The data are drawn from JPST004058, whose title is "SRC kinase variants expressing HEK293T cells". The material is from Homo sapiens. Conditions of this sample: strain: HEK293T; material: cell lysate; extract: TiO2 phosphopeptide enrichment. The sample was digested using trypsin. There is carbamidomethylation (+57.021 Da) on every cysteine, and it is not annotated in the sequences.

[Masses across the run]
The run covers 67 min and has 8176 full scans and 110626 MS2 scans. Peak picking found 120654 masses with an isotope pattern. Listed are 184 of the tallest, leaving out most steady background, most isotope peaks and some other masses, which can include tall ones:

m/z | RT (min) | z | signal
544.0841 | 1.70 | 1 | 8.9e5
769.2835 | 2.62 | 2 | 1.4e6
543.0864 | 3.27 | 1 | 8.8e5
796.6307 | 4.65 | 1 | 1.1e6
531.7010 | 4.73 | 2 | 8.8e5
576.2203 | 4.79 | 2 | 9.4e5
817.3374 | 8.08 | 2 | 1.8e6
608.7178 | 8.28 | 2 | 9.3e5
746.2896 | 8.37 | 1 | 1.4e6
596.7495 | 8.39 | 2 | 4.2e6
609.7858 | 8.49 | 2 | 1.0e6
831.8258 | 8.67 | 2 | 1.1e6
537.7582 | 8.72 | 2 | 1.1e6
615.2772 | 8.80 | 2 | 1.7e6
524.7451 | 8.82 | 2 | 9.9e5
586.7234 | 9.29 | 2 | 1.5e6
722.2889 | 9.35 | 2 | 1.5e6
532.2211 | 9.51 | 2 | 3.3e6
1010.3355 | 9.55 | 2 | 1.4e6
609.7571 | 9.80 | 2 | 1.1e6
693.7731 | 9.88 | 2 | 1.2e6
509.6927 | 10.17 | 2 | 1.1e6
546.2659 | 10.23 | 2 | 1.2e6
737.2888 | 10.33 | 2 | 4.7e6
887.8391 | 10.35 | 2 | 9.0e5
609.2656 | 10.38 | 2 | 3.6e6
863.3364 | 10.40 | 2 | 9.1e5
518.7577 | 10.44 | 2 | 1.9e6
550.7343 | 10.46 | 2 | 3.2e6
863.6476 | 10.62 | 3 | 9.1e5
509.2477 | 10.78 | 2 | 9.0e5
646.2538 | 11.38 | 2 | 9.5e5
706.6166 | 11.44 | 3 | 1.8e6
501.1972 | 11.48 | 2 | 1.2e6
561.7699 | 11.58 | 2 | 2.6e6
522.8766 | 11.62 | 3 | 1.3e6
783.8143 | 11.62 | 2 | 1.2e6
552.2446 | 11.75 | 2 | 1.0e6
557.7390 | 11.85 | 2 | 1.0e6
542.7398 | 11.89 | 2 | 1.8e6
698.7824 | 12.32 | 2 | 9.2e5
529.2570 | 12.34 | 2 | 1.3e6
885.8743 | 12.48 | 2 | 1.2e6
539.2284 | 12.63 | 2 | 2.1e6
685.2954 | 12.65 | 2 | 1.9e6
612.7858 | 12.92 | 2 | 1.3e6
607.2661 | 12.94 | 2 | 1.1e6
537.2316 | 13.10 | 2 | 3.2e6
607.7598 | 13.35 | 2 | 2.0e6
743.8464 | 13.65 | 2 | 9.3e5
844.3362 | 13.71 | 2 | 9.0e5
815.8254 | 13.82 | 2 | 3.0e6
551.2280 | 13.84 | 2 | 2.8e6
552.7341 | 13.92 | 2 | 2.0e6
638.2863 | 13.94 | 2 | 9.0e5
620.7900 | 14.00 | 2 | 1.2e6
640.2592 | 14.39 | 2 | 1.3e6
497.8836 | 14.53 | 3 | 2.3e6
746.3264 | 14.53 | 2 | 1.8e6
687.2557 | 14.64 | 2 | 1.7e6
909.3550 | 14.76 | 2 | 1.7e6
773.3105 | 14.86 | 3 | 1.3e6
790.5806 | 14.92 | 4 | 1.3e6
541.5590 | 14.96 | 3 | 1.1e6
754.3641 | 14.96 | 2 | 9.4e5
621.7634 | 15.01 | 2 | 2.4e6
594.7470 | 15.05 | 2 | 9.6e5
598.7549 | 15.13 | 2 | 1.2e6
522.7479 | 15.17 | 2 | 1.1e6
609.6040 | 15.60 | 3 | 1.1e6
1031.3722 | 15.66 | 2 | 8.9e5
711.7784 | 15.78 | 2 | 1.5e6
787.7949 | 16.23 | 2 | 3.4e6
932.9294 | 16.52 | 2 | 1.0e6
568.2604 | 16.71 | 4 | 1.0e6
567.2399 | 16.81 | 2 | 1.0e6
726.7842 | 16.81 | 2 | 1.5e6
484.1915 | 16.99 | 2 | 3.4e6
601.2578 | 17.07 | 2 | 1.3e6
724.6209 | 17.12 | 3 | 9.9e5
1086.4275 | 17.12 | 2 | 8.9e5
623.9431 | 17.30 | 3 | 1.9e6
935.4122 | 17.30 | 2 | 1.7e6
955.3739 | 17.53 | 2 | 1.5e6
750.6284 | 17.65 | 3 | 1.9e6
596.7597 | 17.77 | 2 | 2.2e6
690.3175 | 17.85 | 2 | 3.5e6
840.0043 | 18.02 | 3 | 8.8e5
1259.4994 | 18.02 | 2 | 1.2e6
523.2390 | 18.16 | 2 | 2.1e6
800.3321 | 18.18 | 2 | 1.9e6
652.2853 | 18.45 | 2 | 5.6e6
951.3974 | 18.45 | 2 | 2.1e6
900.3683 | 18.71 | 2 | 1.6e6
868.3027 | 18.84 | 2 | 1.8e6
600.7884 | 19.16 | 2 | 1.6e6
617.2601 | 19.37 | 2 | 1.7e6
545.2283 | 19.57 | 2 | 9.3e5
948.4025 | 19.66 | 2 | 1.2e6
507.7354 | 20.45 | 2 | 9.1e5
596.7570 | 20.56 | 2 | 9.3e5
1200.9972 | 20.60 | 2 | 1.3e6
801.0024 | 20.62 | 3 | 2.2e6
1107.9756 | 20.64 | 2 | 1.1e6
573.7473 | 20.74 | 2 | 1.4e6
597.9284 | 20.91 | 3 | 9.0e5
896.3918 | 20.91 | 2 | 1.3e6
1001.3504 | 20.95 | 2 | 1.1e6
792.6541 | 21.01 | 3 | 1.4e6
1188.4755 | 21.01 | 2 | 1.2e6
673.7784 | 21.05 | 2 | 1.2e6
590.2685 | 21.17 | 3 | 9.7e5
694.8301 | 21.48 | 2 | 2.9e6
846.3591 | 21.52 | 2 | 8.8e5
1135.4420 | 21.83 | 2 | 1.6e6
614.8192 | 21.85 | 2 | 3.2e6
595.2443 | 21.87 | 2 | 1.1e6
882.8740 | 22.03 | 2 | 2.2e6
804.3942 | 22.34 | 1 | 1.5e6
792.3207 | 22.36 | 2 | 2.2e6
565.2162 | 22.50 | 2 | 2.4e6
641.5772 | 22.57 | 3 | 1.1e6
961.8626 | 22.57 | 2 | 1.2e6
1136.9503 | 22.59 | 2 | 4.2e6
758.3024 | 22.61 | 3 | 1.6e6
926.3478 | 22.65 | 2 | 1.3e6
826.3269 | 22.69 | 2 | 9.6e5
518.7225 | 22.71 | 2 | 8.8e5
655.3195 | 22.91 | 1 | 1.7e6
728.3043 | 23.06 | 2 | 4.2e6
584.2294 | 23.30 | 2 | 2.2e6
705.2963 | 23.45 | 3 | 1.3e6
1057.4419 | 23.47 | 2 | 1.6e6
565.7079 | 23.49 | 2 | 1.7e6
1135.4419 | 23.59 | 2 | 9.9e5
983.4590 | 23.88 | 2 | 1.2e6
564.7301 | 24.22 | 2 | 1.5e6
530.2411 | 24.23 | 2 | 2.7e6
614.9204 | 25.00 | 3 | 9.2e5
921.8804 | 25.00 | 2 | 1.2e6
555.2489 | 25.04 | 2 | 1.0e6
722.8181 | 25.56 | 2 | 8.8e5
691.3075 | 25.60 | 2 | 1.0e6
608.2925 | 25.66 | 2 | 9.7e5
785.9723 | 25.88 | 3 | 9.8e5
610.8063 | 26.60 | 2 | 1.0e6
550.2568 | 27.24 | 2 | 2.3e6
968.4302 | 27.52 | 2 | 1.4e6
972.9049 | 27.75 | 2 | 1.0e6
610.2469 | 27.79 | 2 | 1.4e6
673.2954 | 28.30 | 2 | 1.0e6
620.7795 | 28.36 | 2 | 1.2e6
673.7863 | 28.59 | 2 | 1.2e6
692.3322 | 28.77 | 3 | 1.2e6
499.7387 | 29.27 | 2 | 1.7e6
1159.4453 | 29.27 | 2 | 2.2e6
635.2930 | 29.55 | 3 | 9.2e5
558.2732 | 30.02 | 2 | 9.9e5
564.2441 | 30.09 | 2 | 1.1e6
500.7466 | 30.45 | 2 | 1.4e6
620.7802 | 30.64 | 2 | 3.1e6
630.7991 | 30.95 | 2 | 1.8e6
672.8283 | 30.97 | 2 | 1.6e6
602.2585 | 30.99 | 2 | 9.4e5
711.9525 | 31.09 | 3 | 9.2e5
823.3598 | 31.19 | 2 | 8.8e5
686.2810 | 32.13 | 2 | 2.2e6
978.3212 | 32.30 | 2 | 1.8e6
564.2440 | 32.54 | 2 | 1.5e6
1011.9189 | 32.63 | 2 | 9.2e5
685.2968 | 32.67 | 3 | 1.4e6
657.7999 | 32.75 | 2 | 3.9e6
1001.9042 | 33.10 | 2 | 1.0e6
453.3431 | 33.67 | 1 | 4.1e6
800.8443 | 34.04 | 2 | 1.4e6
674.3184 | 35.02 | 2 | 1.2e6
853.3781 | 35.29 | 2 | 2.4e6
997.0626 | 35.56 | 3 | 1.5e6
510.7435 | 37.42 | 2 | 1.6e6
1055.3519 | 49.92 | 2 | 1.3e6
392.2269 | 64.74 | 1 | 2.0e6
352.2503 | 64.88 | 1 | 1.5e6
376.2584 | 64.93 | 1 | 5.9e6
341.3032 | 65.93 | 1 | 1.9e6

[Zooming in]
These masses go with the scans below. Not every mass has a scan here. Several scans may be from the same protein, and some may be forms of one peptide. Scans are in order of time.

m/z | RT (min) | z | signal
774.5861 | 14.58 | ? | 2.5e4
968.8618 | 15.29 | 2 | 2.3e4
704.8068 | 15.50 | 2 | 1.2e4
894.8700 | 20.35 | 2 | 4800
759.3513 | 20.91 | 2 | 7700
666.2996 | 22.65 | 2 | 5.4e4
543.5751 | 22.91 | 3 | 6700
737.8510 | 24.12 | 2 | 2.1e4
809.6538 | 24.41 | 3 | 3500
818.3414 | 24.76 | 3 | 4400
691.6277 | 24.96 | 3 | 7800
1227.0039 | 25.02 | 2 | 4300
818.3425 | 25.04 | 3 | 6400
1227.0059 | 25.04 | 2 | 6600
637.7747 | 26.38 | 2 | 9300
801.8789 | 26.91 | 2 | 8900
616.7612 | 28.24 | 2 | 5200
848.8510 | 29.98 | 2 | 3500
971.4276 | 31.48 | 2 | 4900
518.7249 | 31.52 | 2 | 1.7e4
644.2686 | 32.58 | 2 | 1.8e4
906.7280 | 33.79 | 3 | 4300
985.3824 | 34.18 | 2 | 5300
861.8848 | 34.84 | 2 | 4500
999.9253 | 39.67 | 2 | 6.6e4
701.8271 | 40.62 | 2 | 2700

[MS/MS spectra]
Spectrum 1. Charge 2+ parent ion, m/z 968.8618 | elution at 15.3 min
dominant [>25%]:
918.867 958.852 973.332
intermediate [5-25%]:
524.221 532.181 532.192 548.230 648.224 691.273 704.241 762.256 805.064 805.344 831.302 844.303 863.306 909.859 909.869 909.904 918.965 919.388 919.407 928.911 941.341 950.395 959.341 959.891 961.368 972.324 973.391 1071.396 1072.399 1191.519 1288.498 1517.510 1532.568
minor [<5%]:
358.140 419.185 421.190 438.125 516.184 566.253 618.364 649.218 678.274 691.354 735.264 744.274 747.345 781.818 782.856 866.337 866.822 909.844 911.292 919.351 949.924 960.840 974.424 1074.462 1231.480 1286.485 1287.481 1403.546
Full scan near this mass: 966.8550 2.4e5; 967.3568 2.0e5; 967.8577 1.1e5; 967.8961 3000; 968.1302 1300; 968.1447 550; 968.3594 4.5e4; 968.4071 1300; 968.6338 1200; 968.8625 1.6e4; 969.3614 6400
Candidate: VVIDGS[Phospho]WHS[Phospho]FDEDDR
Reliability: 60%
Source protein: NACHT, LRR and PYD domains-containing protein 5 (NLRP5, P59047), if the peptide is right
Matched peaks: b8+ (974.424), b10+ (1288.498), b12+ (1532.568)

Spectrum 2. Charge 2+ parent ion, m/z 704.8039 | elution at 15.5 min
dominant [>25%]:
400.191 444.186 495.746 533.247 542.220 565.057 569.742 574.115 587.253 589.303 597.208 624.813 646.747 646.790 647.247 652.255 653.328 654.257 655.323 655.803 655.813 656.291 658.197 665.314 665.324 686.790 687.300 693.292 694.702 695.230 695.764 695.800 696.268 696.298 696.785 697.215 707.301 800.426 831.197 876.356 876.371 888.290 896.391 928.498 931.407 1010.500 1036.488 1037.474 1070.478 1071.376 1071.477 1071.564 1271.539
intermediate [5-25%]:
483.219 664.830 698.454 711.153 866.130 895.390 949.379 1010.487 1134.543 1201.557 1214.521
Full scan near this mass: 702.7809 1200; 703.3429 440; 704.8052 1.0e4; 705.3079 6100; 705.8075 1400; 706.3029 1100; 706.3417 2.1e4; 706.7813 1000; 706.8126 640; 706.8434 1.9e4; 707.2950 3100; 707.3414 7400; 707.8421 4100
Candidate: HGSGPPSSGGGLY[Phospho]R
Reliability: 85%
Source protein: Chromobox protein homolog 8 (CBX8, Q9HC52)
Matched peaks: y8+ (876.356), y10+ (1070.478), y12+ (1214.521), y13+ (1271.539), b6+ (533.247), b8+ (707.301), p-H3PO4++ (655.813), p-H2O++ (695.800), p-NH3++ (696.298), y10+ iso1 (1071.477)

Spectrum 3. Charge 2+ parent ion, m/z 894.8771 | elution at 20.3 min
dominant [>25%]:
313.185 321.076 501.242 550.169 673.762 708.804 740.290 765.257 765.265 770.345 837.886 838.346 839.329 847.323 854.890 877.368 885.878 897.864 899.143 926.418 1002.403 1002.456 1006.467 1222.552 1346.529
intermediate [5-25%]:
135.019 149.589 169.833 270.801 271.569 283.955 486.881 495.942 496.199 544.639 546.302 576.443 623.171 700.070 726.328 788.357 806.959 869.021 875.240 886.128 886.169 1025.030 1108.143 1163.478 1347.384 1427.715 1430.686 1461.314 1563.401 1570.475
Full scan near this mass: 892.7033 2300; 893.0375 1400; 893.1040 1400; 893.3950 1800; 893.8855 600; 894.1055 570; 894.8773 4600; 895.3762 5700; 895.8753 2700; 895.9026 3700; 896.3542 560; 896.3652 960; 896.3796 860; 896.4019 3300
Candidate: IAQMGSEAHVNTCY[Phospho]K
Reliability: 90%
Source protein: MOB kinase activator 3A (MOB3A, Q96BX8)
Matched peaks: y3+ (550.169), y5+ (765.265), y14++ (838.346), b3+ (313.185), b5+ (501.242), b8+ (788.357), b8-H2O+ (770.345), b10-H2O+ (1006.467), b12-NH3+ (1222.552), p-H2O++ (885.878)

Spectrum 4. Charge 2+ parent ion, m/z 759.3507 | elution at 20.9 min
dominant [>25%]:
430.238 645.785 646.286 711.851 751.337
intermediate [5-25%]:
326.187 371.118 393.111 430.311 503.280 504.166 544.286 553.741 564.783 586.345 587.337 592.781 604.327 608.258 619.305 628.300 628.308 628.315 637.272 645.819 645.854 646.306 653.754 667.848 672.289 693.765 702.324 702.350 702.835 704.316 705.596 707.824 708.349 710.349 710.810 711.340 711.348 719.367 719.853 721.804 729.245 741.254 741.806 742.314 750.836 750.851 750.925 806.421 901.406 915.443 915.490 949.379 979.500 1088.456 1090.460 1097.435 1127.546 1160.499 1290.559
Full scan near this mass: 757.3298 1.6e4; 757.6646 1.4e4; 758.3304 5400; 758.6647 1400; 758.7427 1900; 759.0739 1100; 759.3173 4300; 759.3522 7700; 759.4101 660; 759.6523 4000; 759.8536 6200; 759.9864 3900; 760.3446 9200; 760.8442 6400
Candidate: NLPSGY[Phospho]GYRPASR
Reliability: 85%
Alternative assignments: NLPSGYGY[Phospho]RPASR 10%
Same sequence; the site is what is uncertain.
Source protein: Inositol hexakisphosphate and diphosphoinositol-pentakisphosphate kinase 2 (PPIP5K2, O43314)
Matched peaks for the leading candidate: y4+ (430.238), y5+ (586.345), y7+ (806.421), y9++ (553.741), y11+ (1290.559), y11++ (645.785), y12++ (702.324), b9+ (1088.456), b12++ (672.289), y11-NH3++ (637.272), p-H3PO4++ (710.349), p-NH3++ (750.836), y11++ iso1 (646.286), p-NH3++ iso1 (751.337)

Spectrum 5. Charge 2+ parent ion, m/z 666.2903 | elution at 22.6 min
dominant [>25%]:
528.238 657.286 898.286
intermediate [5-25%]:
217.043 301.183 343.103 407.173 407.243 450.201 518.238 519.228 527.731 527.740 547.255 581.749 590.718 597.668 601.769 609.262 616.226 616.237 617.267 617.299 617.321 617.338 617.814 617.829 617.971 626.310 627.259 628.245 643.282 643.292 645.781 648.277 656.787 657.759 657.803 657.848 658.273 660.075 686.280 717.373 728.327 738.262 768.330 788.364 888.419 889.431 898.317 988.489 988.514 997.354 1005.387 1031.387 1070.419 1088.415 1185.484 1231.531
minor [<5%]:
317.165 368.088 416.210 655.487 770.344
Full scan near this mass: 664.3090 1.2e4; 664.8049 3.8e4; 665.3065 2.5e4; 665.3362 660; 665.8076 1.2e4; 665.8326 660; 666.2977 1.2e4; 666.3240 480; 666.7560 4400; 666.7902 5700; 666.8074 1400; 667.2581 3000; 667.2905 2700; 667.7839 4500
Candidate: EREMELY[Phospho]GPK
Reliability: 99%
Source protein: Chromobox protein homolog 8 (CBX8, Q9HC52)
Matched peaks: y3+ (301.183), y9++ (601.769), b6+ (788.364), b7+ (1031.387), b8+ (1088.415), b9+ (1185.484), y6-H2O+ (768.330), b6-H2O+ (770.344), b8-H2O+ (1070.419), p-H3PO4++ (617.299), p-H2O++ (657.286)

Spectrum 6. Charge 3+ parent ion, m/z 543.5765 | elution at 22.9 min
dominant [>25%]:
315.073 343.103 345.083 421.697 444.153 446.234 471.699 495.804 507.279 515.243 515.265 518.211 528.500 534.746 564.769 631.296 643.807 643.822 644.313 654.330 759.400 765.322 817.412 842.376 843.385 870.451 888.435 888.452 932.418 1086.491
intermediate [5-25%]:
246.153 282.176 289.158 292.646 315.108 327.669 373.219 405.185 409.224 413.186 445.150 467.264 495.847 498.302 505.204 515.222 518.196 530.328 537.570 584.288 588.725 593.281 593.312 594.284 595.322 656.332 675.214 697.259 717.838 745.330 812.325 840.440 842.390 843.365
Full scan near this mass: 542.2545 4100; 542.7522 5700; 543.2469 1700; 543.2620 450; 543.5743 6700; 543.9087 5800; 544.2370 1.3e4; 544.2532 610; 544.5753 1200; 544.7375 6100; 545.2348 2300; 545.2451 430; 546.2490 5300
Candidate: VY[Phospho]TVGPDYAHAEAR
Reliability: 99%
Source protein: Inositol hexakisphosphate and diphosphoinositol-pentakisphosphate kinase 2 (PPIP5K2, O43314) (or a close relative)
Matched peaks: y2+ (246.153), y4+ (446.234), y6+ (654.330), y6++ (327.669), y8+ (932.418), y9++ (515.243), y10+ (1086.491), y11++ (593.281), y12++ (643.807), y13++ (765.322), b2+ (343.103), b3+ (444.153), b7+ (812.325), y10-H2O++ (534.746), y11-H2O++ (584.288), a2+ (315.108), p-H2O+++ (537.570)

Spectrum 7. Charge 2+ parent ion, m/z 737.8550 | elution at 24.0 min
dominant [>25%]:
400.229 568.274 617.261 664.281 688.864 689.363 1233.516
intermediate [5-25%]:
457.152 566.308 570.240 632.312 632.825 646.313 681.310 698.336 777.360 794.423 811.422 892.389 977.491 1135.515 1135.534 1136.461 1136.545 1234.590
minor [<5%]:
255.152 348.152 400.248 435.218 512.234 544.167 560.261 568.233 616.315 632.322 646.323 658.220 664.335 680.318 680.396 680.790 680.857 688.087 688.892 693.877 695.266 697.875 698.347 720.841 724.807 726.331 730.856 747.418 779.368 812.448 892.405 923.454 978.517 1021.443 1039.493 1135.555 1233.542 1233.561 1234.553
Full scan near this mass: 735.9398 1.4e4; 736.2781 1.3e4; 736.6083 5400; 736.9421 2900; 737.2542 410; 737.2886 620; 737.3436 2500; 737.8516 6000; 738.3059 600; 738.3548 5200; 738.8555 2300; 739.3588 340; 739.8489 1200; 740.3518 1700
Candidate: IKPDEDLPS[Phospho]PGAR
Reliability: 99%
Source protein: Transcriptional activator GLI3 (GLI3, P10071)
Matched peaks: y4+ (400.229), y6+ (664.281), y7+ (777.360), y8+ (892.389), y9+ (1021.443), y10+ (1136.461), y11+ (1233.516), y11++ (617.261), y12++ (681.310), b6+ (698.336), b7+ (811.422), y6-H3PO4+ (566.308), y8-H3PO4+ (794.423), y9-H3PO4+ (923.454), y11-H3PO4+ (1135.534), y11-H3PO4++ (568.274), y12-H3PO4++ (632.322), b6-H2O+ (680.318), b9-H3PO4+ (977.491), p-H3PO4++ (688.864), int. PDEDL (570.240), p-H3PO4++ iso1 (689.363), y11-H3PO4+ iso1 (1136.545)

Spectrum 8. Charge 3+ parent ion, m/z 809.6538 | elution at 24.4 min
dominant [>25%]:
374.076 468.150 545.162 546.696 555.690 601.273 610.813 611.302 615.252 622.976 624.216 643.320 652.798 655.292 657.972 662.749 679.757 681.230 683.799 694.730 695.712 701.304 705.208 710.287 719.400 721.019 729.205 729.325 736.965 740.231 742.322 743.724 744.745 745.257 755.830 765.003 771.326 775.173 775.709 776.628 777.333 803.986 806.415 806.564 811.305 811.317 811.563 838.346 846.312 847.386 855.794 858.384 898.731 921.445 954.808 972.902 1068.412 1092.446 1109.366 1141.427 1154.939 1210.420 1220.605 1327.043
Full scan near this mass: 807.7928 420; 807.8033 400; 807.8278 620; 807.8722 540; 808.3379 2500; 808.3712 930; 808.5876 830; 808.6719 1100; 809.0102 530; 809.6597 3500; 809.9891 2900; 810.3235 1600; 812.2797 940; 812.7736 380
Candidate: EY[Phospho]IEHCNT[Phospho]PTTDSDSSIAVK
Reliability: 90%
Source protein: Protein kintoun (DNAAF2, Q9NVR5)
Matched peaks: y7+ (719.400), y8+ (806.415), y9+ (921.445), y12+ (1220.605), y12++ (610.813), y13++ (701.304), y15++ (838.346), b3-H2O+ (468.150), b8-H3PO4+ (1109.366), b10-NH3++ (694.730), b11-H2O++ (744.745), p-NH3+++ (803.986)

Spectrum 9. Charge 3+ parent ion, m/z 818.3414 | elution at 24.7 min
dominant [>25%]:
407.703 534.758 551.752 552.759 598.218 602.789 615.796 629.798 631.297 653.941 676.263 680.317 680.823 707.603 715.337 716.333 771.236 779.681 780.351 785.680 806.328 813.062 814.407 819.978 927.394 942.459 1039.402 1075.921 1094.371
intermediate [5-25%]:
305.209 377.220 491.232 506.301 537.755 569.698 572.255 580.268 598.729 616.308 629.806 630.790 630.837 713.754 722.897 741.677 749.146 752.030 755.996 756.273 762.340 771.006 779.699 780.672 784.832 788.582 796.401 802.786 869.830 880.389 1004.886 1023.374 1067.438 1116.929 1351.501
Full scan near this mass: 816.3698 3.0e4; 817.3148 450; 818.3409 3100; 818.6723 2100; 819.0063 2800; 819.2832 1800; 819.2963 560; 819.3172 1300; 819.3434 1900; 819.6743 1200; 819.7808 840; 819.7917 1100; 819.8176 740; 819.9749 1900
Candidate: RQDSDLVQCGVTS[Phospho]PSS[Phospho]AEATGK
Reliability: 45%
Alternative assignments: RQDSDLVQCGVTS[Phospho]PS[Phospho]SAEATGK 30%; RQDSDLVQCGVTSPS[Phospho]S[Phospho]AEATGK 10%
Same sequence; the site is what is uncertain.
Source protein: Chromobox protein homolog 8 (CBX8, Q9HC52)
Matched peaks for the leading candidate: y9+ (927.394), y10+ (1094.371), y11++ (598.218), y13+ (1351.501), y13++ (676.263), y14++ (756.273), y16++ (869.830), b6+ (715.337), b7+ (814.407), b7++ (407.703), b8+ (942.459), b9++ (551.752), b10++ (580.268), b11++ (629.798), b12++ (680.317), b18++ (1039.402), y20-H2O++ (1075.921), b7-H2O+ (796.401), b20-NH3++ (1116.929), p-H3PO4+++ (785.680)

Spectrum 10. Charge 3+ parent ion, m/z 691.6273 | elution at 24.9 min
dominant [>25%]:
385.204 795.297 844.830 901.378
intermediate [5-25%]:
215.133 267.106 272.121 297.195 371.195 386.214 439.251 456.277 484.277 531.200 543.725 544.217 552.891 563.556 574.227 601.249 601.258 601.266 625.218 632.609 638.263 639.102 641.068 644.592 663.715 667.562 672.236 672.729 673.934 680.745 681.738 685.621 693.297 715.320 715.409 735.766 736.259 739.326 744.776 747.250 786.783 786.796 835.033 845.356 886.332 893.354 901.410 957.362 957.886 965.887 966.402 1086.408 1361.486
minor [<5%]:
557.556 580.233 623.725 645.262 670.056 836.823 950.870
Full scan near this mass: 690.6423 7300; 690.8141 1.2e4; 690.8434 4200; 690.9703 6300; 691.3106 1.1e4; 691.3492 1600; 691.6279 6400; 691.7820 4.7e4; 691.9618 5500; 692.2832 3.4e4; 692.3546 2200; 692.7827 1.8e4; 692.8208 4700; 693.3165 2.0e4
Candidate: AAELVTQNCEAY[Phospho]EAHMR
Reliability: 99%
Source protein: Selenocysteine lyase (SCLY, Q96I15)
Matched peaks: y6+ (886.332), y7+ (957.362), y8+ (1086.408), y9++ (623.725), y10++ (680.745), y11++ (744.776), y12++ (795.297), y13++ (844.830), y14++ (901.378), y14+++ (601.249), y15++ (965.887), b3+ (272.121), b4+ (385.204), b5+ (484.277), y10-NH3++ (672.236), y11-H2O++ (735.766), y11-NH3++ (736.259), y12-NH3++ (786.783), p-H2O+++ (685.621)

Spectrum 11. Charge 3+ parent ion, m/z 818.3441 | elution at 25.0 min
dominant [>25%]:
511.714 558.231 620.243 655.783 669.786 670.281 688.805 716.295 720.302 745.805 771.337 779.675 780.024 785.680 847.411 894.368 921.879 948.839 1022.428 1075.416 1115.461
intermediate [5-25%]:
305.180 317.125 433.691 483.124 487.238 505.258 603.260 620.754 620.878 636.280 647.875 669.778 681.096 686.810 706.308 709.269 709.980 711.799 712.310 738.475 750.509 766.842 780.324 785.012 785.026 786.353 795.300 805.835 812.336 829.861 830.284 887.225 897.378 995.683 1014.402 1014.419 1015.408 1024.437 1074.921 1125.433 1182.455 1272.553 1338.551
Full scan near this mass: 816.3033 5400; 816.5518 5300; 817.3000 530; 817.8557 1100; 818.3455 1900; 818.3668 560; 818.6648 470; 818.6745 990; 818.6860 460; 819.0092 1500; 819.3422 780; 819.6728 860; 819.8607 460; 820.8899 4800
Candidate: RQDS[Phospho]DLVQCGVTS[Phospho]PSSAEATGK
Reliability: 90%
Alternative assignments: RQDS[Phospho]DLVQCGVTSPS[Phospho]SAEATGK 5%
Same sequence; the site is what is uncertain.
Source protein: Chromobox protein homolog 8 (CBX8, Q9HC52)
Matched peaks for the leading candidate: y3+ (305.180), y5+ (505.258), y9+ (847.411), y10+ (1014.419), y11+ (1115.461), y11++ (558.231), y13++ (636.280), y14++ (716.295), y15++ (780.324), y16++ (829.861), b6+ (795.300), b7+ (894.368), b8+ (1022.428), b8++ (511.714), b9+ (1182.455), b10++ (620.243), b11+ (1338.551), b11++ (669.778), b12++ (720.302), b19++ (1074.921), b20++ (1125.433), b12-NH3++ (711.799), p-H3PO4+++ (785.680), p-H2O+++ (812.336), int. CGV (317.125), b19++ iso1 (1075.416)

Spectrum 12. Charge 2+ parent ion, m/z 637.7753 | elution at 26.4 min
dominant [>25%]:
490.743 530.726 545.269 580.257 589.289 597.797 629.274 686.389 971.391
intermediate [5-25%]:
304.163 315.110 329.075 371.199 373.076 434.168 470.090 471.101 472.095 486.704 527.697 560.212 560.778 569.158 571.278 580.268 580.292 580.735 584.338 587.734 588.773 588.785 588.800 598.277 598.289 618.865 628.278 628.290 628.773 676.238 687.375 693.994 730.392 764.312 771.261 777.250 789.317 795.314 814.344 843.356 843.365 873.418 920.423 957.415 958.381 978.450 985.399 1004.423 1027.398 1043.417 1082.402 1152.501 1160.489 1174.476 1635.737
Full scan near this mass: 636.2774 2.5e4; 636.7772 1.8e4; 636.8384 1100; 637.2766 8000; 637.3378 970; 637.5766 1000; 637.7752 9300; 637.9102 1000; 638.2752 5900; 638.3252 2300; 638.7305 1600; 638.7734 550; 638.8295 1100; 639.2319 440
Candidate: DVRDY[Phospho]LEER
Reliability: 98%
Source protein: Selenocysteine lyase (SCLY, Q96I15)
Matched peaks: y2+ (304.163), y5+ (789.317), y7++ (530.726), y8++ (580.257), b3+ (371.199), b7+ (971.391), y7-NH3+ (1043.417), b8-H2O+ (1082.402), p-H3PO4++ (588.785), p-H2O++ (628.773)

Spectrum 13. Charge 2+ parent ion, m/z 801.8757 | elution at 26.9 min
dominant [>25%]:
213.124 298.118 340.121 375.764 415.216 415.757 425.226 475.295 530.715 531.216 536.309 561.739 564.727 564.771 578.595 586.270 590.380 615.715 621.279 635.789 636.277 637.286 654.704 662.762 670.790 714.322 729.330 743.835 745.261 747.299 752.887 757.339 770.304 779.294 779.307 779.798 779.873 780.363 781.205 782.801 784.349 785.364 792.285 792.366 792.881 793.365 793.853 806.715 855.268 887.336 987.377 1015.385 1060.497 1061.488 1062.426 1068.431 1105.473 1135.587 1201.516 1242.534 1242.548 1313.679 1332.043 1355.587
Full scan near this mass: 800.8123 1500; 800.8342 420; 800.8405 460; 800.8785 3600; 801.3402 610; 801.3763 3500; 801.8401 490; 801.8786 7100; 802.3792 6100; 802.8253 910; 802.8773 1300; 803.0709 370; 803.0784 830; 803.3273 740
Candidate: VREEY[Phospho]EEILNTK
Reliability: 90%
Source protein: Akirin-2 (AKIRIN2, Q53H80)
Matched peaks: y4+ (475.295), b7+ (1015.385), b8++ (564.727), b9++ (621.279), b10+ (1355.587), y7-NH3++ (415.216), y9-NH3+ (1201.516), y11-NH3++ (743.835), p-H3PO4++ (752.887), p-H2O++ (792.881), p-NH3++ (793.365)

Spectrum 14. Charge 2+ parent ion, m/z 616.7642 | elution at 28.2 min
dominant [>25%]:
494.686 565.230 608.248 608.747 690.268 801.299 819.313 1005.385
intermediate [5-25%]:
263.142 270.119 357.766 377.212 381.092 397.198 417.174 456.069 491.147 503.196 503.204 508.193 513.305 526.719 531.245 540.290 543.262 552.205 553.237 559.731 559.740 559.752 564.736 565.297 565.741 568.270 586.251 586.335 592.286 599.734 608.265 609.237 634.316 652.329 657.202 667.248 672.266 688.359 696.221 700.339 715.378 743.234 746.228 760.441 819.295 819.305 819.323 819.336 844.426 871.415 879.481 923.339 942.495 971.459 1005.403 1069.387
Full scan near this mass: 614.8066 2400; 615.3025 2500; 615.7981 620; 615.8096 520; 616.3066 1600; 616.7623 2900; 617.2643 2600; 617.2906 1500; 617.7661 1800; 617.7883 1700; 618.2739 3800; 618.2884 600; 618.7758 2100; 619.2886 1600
Candidate: NLWEHY[Phospho]YK
Reliability: 95%
Source protein: ADP-ribosylation factor-like protein 6 (ARL6, Q9H0F7)
Matched peaks: y4+ (690.268), y5+ (819.305), y6+ (1005.385), y6++ (503.196), y7++ (559.740), b4+ (543.262), b6+ (923.339), y5-H2O+ (801.299), y6-NH3++ (494.686), b7-NH3+ (1069.387), p-NH3++ (608.248), int. WEHY[Phospho] (696.221), p-NH3++ iso1 (608.747)

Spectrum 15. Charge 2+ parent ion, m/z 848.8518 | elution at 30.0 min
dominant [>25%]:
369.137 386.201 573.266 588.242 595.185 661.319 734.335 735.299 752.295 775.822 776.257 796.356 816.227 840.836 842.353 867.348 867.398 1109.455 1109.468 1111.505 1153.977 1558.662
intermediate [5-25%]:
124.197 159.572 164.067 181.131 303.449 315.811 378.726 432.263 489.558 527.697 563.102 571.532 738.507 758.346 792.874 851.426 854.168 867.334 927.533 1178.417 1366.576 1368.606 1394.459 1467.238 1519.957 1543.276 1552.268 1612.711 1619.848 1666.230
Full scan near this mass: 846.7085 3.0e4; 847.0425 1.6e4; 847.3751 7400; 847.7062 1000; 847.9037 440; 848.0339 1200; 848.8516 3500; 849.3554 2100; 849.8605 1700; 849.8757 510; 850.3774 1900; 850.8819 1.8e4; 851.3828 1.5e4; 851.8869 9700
Candidate: AMQEQLENY[Phospho]DFTK
Reliability: 85%
Source protein: EH domain-containing protein 4 (EHD4, Q9H223)
Matched peaks: y6+ (867.334), y8+ (1109.455), y10+ (1366.576), b5+ (588.242)

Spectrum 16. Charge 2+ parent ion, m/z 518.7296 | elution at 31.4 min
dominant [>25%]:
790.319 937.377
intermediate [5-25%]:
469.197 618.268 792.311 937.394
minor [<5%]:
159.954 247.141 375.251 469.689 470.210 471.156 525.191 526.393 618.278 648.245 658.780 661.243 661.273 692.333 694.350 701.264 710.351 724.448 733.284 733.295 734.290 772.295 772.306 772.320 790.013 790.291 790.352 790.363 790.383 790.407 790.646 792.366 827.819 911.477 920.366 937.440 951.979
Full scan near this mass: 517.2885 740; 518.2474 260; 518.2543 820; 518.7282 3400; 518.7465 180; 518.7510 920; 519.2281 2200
Candidate: VFGDY[Phospho]LSR
Reliability: 95%
Source protein: Zinc finger protein 317 (ZNF317, Q96PQ6)
Matched peaks: y4+ (618.268), y5+ (733.295), y6+ (790.319), y7+ (937.377), y7++ (469.197), y6-H2O+ (772.306), y7-NH3+ (920.366)

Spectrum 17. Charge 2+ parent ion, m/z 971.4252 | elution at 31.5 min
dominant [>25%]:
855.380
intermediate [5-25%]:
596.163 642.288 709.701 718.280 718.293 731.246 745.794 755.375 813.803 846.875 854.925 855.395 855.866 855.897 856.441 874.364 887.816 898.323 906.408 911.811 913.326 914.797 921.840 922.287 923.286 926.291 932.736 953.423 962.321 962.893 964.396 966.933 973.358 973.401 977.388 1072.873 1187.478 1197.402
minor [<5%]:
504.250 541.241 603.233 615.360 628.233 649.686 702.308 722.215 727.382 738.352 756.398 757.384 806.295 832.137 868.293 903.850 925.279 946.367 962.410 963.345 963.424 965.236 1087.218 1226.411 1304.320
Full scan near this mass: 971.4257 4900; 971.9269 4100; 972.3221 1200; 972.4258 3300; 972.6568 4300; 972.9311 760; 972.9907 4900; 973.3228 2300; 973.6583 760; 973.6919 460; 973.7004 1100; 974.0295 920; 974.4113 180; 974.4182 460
Candidate: MTPPGGTLPGAEDVY[Phospho]GGSR
Reliability: 60%
Alternative assignments: MTPPGGTLPGAEDVYGGS[Phospho]R 30%
Same sequence; the site is what is uncertain.
Source protein: POU domain, class 3, transcription factor 2 (POU3F2, P20265)
Matched peaks for the leading candidate: y6+ (718.293), y11+ (1187.478), y17++ (855.380), b6+ (541.241), b7+ (642.288), b8+ (755.375), y17-NH3++ (846.875), a8+ (727.382), p-H2O++ (962.410), p-NH3++ (962.893)

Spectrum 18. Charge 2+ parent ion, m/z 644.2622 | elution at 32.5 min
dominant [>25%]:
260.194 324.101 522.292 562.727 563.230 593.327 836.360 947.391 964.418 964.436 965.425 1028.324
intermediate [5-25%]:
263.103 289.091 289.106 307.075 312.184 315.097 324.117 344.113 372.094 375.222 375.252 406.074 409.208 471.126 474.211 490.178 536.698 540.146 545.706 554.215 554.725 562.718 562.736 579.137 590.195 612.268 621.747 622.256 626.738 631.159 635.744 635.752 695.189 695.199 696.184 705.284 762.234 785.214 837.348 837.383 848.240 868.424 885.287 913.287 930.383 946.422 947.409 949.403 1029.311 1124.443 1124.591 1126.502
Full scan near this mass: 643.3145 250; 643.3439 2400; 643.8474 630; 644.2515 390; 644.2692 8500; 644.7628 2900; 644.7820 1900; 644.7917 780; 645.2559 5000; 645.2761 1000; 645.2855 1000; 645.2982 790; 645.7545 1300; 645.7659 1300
Candidate: YCQY[Phospho]AFDLK
Reliability: 99%
Source protein: Mothers against decapentaplegic homolog 4 (SMAD4, Q13485)
Matched peaks: y2+ (260.194), y3+ (375.222), y4+ (522.292), y5+ (593.327), y6+ (836.360), y7+ (964.418), y8+ (1124.443), y8++ (562.727), b2+ (324.101), b4+ (695.189), b6+ (913.287), b7+ (1028.324), y7-NH3+ (947.391), y8-NH3++ (554.215), p-NH3++ (635.744), int. FD (263.103), int. QY[Phospho] (372.094), y7+ iso1 (965.425)

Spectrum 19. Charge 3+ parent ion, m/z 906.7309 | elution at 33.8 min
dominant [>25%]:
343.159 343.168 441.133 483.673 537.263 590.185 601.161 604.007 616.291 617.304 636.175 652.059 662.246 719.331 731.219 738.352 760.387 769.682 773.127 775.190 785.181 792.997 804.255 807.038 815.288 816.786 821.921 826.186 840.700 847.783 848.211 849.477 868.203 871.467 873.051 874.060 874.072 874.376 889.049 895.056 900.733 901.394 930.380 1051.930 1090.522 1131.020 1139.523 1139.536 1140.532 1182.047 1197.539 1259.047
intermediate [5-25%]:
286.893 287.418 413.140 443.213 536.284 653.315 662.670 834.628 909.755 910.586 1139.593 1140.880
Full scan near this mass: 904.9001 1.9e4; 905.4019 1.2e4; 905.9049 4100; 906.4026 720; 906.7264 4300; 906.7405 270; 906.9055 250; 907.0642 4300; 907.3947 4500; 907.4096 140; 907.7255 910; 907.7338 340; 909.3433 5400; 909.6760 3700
Candidate: none found

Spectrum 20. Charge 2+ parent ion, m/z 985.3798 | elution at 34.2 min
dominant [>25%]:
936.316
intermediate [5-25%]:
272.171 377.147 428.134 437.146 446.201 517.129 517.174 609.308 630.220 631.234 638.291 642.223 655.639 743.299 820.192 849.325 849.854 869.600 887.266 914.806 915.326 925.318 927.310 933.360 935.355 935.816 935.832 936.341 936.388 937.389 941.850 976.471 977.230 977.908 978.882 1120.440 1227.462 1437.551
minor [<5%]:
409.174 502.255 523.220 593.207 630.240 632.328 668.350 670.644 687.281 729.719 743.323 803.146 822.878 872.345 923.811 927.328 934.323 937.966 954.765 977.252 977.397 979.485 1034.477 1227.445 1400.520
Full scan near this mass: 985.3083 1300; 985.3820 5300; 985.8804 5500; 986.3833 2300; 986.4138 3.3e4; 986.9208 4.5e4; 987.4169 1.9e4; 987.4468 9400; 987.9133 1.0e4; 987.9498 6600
Candidate: DASMQDSDTFEIY[Phospho]DPR
Reliability: 90%
Source protein: Spliceosome-associated protein CWC27 homolog (CWC27, Q6UX04)
Matched peaks: y2+ (272.171), y4+ (630.220), y5+ (743.323), y6+ (872.345), y11+ (1437.551), b11+ (1227.445), b9-NH3+ (934.323), p-H3PO4++ (936.388)

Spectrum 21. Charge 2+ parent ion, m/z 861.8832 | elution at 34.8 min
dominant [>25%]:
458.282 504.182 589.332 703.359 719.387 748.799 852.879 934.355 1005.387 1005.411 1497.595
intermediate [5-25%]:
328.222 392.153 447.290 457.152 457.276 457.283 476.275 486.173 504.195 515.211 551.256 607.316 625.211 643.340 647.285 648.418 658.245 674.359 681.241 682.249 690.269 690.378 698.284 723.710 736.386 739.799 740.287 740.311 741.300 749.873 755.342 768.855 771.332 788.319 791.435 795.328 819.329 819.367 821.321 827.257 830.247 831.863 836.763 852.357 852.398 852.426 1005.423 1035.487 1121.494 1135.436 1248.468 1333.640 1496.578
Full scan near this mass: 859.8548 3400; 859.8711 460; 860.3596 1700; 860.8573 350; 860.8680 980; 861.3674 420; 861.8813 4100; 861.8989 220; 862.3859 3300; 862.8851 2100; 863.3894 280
Candidate: LITFNEADESVNY[Phospho]K
Reliability: 99%
Source protein: BTB/POZ domain-containing protein KCTD18 (KCTD18, Q6PI47)
Matched peaks: y3+ (504.182), y6+ (819.329), y7+ (934.355), y8+ (1005.387), y10+ (1248.468), y11++ (698.284), y12+ (1496.578), y12++ (748.799), b3+ (328.222), b5+ (589.332), b12+ (1333.640), y3-H2O+ (486.173), y12-H2O++ (739.799), y12-NH3++ (740.287), b4-H2O+ (457.283), p-H2O++ (852.879)

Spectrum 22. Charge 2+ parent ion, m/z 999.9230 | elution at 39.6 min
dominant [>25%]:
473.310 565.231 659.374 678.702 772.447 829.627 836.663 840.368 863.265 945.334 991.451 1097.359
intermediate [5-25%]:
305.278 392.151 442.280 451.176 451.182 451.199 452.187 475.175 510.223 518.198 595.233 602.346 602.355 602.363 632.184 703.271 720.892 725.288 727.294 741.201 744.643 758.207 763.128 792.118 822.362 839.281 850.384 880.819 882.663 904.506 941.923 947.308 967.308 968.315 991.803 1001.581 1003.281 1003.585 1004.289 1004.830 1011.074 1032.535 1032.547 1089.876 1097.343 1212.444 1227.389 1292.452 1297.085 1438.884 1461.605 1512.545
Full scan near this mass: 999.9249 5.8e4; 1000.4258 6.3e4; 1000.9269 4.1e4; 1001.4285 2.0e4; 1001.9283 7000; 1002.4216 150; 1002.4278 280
Candidate: TGYESGEY[Phospho]EMLGEGLGVK
Reliability: 85%
Alternative assignments: TGYES[Phospho]GEYEMLGEGLGVK 5%
Same sequence; the site is what is uncertain.
Source protein: Dynactin subunit 2 (DCTN2, Q13561)
Matched peaks for the leading candidate: y5+ (473.310), y6+ (602.355), y7+ (659.374), y8+ (772.447), y10+ (1032.535), y13+ (1461.605), b4+ (451.182), b6+ (595.233), b8+ (967.308), b10+ (1227.389), b8+ iso1 (968.315)

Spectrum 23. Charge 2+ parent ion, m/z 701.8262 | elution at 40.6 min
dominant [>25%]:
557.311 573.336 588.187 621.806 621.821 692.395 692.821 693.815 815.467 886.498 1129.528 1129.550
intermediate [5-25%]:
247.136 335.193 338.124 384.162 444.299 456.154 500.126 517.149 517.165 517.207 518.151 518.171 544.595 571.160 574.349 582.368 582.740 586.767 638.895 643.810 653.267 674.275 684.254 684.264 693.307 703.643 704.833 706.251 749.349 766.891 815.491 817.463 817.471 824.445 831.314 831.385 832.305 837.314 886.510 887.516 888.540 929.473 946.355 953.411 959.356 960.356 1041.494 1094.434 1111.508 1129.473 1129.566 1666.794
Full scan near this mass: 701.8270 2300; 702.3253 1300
Candidate: CLY[Phospho]ALEEGIVR
Reliability: 99%
Source protein: Large ribosomal subunit protein bL27m (MRPL27, Q9P0M9)
Matched peaks: y4+ (444.299), y5+ (573.336), y7+ (815.467), y8+ (886.498), y9+ (1129.528), y10++ (621.806), b3+ (517.149), b4+ (588.187), b7+ (959.356), b9+ (1129.473), y9-H2O+ (1111.508), p-H2O++ (692.821), p-NH3++ (693.307)

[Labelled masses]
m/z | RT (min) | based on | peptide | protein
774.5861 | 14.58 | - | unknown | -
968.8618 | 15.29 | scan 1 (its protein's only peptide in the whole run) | VVIDGS[Phospho]WHS[Phospho]FDEDDR (uncertain) | NLRP5, if the peptide is right (rests on one peptide)
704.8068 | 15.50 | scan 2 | HGSGPPSSGGGLY[Phospho]R | CBX8
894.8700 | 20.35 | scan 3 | IAQMGSEAHVNTCY[Phospho]K | MOB3A
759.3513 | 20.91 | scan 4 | NLPSGY[Phospho]GYRPASR (site uncertain) | PPIP5K2
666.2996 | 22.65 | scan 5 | EREMELY[Phospho]GPK | CBX8
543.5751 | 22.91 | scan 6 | VY[Phospho]TVGPDYAHAEAR | PPIP5K2 (or a close relative)
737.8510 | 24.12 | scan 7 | IKPDEDLPS[Phospho]PGAR | GLI3
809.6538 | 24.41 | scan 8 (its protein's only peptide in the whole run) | EY[Phospho]IEHCNT[Phospho]PTTDSDSSIAVK | DNAAF2 (rests on one peptide)
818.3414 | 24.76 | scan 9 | RQDSDLVQCGVTS[Phospho]PSS[Phospho]AEATGK (site uncertain) | CBX8
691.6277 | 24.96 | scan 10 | AAELVTQNCEAY[Phospho]EAHMR | SCLY
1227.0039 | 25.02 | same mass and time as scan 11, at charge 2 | RQDS[Phospho]DLVQCGVTS[Phospho]PSSAEATGK (site uncertain) | CBX8
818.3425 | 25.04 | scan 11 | RQDS[Phospho]DLVQCGVTS[Phospho]PSSAEATGK (site uncertain) | CBX8
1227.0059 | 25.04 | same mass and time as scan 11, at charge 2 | RQDS[Phospho]DLVQCGVTS[Phospho]PSSAEATGK (site uncertain) | CBX8
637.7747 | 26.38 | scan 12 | DVRDY[Phospho]LEER | SCLY
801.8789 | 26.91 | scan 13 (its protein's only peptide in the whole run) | VREEY[Phospho]EEILNTK | AKIRIN2 (rests on one peptide)
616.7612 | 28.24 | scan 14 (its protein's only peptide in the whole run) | NLWEHY[Phospho]YK | ARL6 (rests on one peptide)
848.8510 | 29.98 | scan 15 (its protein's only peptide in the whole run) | AMQEQLENY[Phospho]DFTK | EHD4 (rests on one peptide)
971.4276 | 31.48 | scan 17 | MTPPGGTLPGAEDVY[Phospho]GGSR (site uncertain) | POU3F2
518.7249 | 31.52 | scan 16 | VFGDY[Phospho]LSR | ZNF317
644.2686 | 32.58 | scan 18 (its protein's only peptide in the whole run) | YCQY[Phospho]AFDLK | SMAD4 (rests on one peptide)
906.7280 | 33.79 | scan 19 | unknown | -
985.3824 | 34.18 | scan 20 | DASMQDSDTFEIY[Phospho]DPR | CWC27
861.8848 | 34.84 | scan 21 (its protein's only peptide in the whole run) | LITFNEADESVNY[Phospho]K | KCTD18 (rests on one peptide)
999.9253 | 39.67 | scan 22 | TGYESGEY[Phospho]EMLGEGLGVK (site uncertain) | DCTN2
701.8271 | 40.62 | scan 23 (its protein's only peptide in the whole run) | CLY[Phospho]ALEEGIVR | MRPL27 (rests on one peptide)

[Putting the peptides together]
- Scans 2, 5, 9 and 11: 3 peptides of Chromobox protein homolog 8 (CBX8, Q9HC52). These scans cover residues 61-70, 253-274 and 309-322 of its 389 residues.
- Scans 4 and 6: 2 peptides of Inositol hexakisphosphate and diphosphoinositol-pentakisphosphate kinase 2 (PPIP5K2, O43314). These scans cover residues 249-262 and 905-917 of its 1243 residues. 1 of the peptides could also come from a close relative.
- Scans 10 and 12: 2 peptides of Selenocysteine lyase (SCLY, Q96I15). These scans cover residues 308-333 of its 445 residues.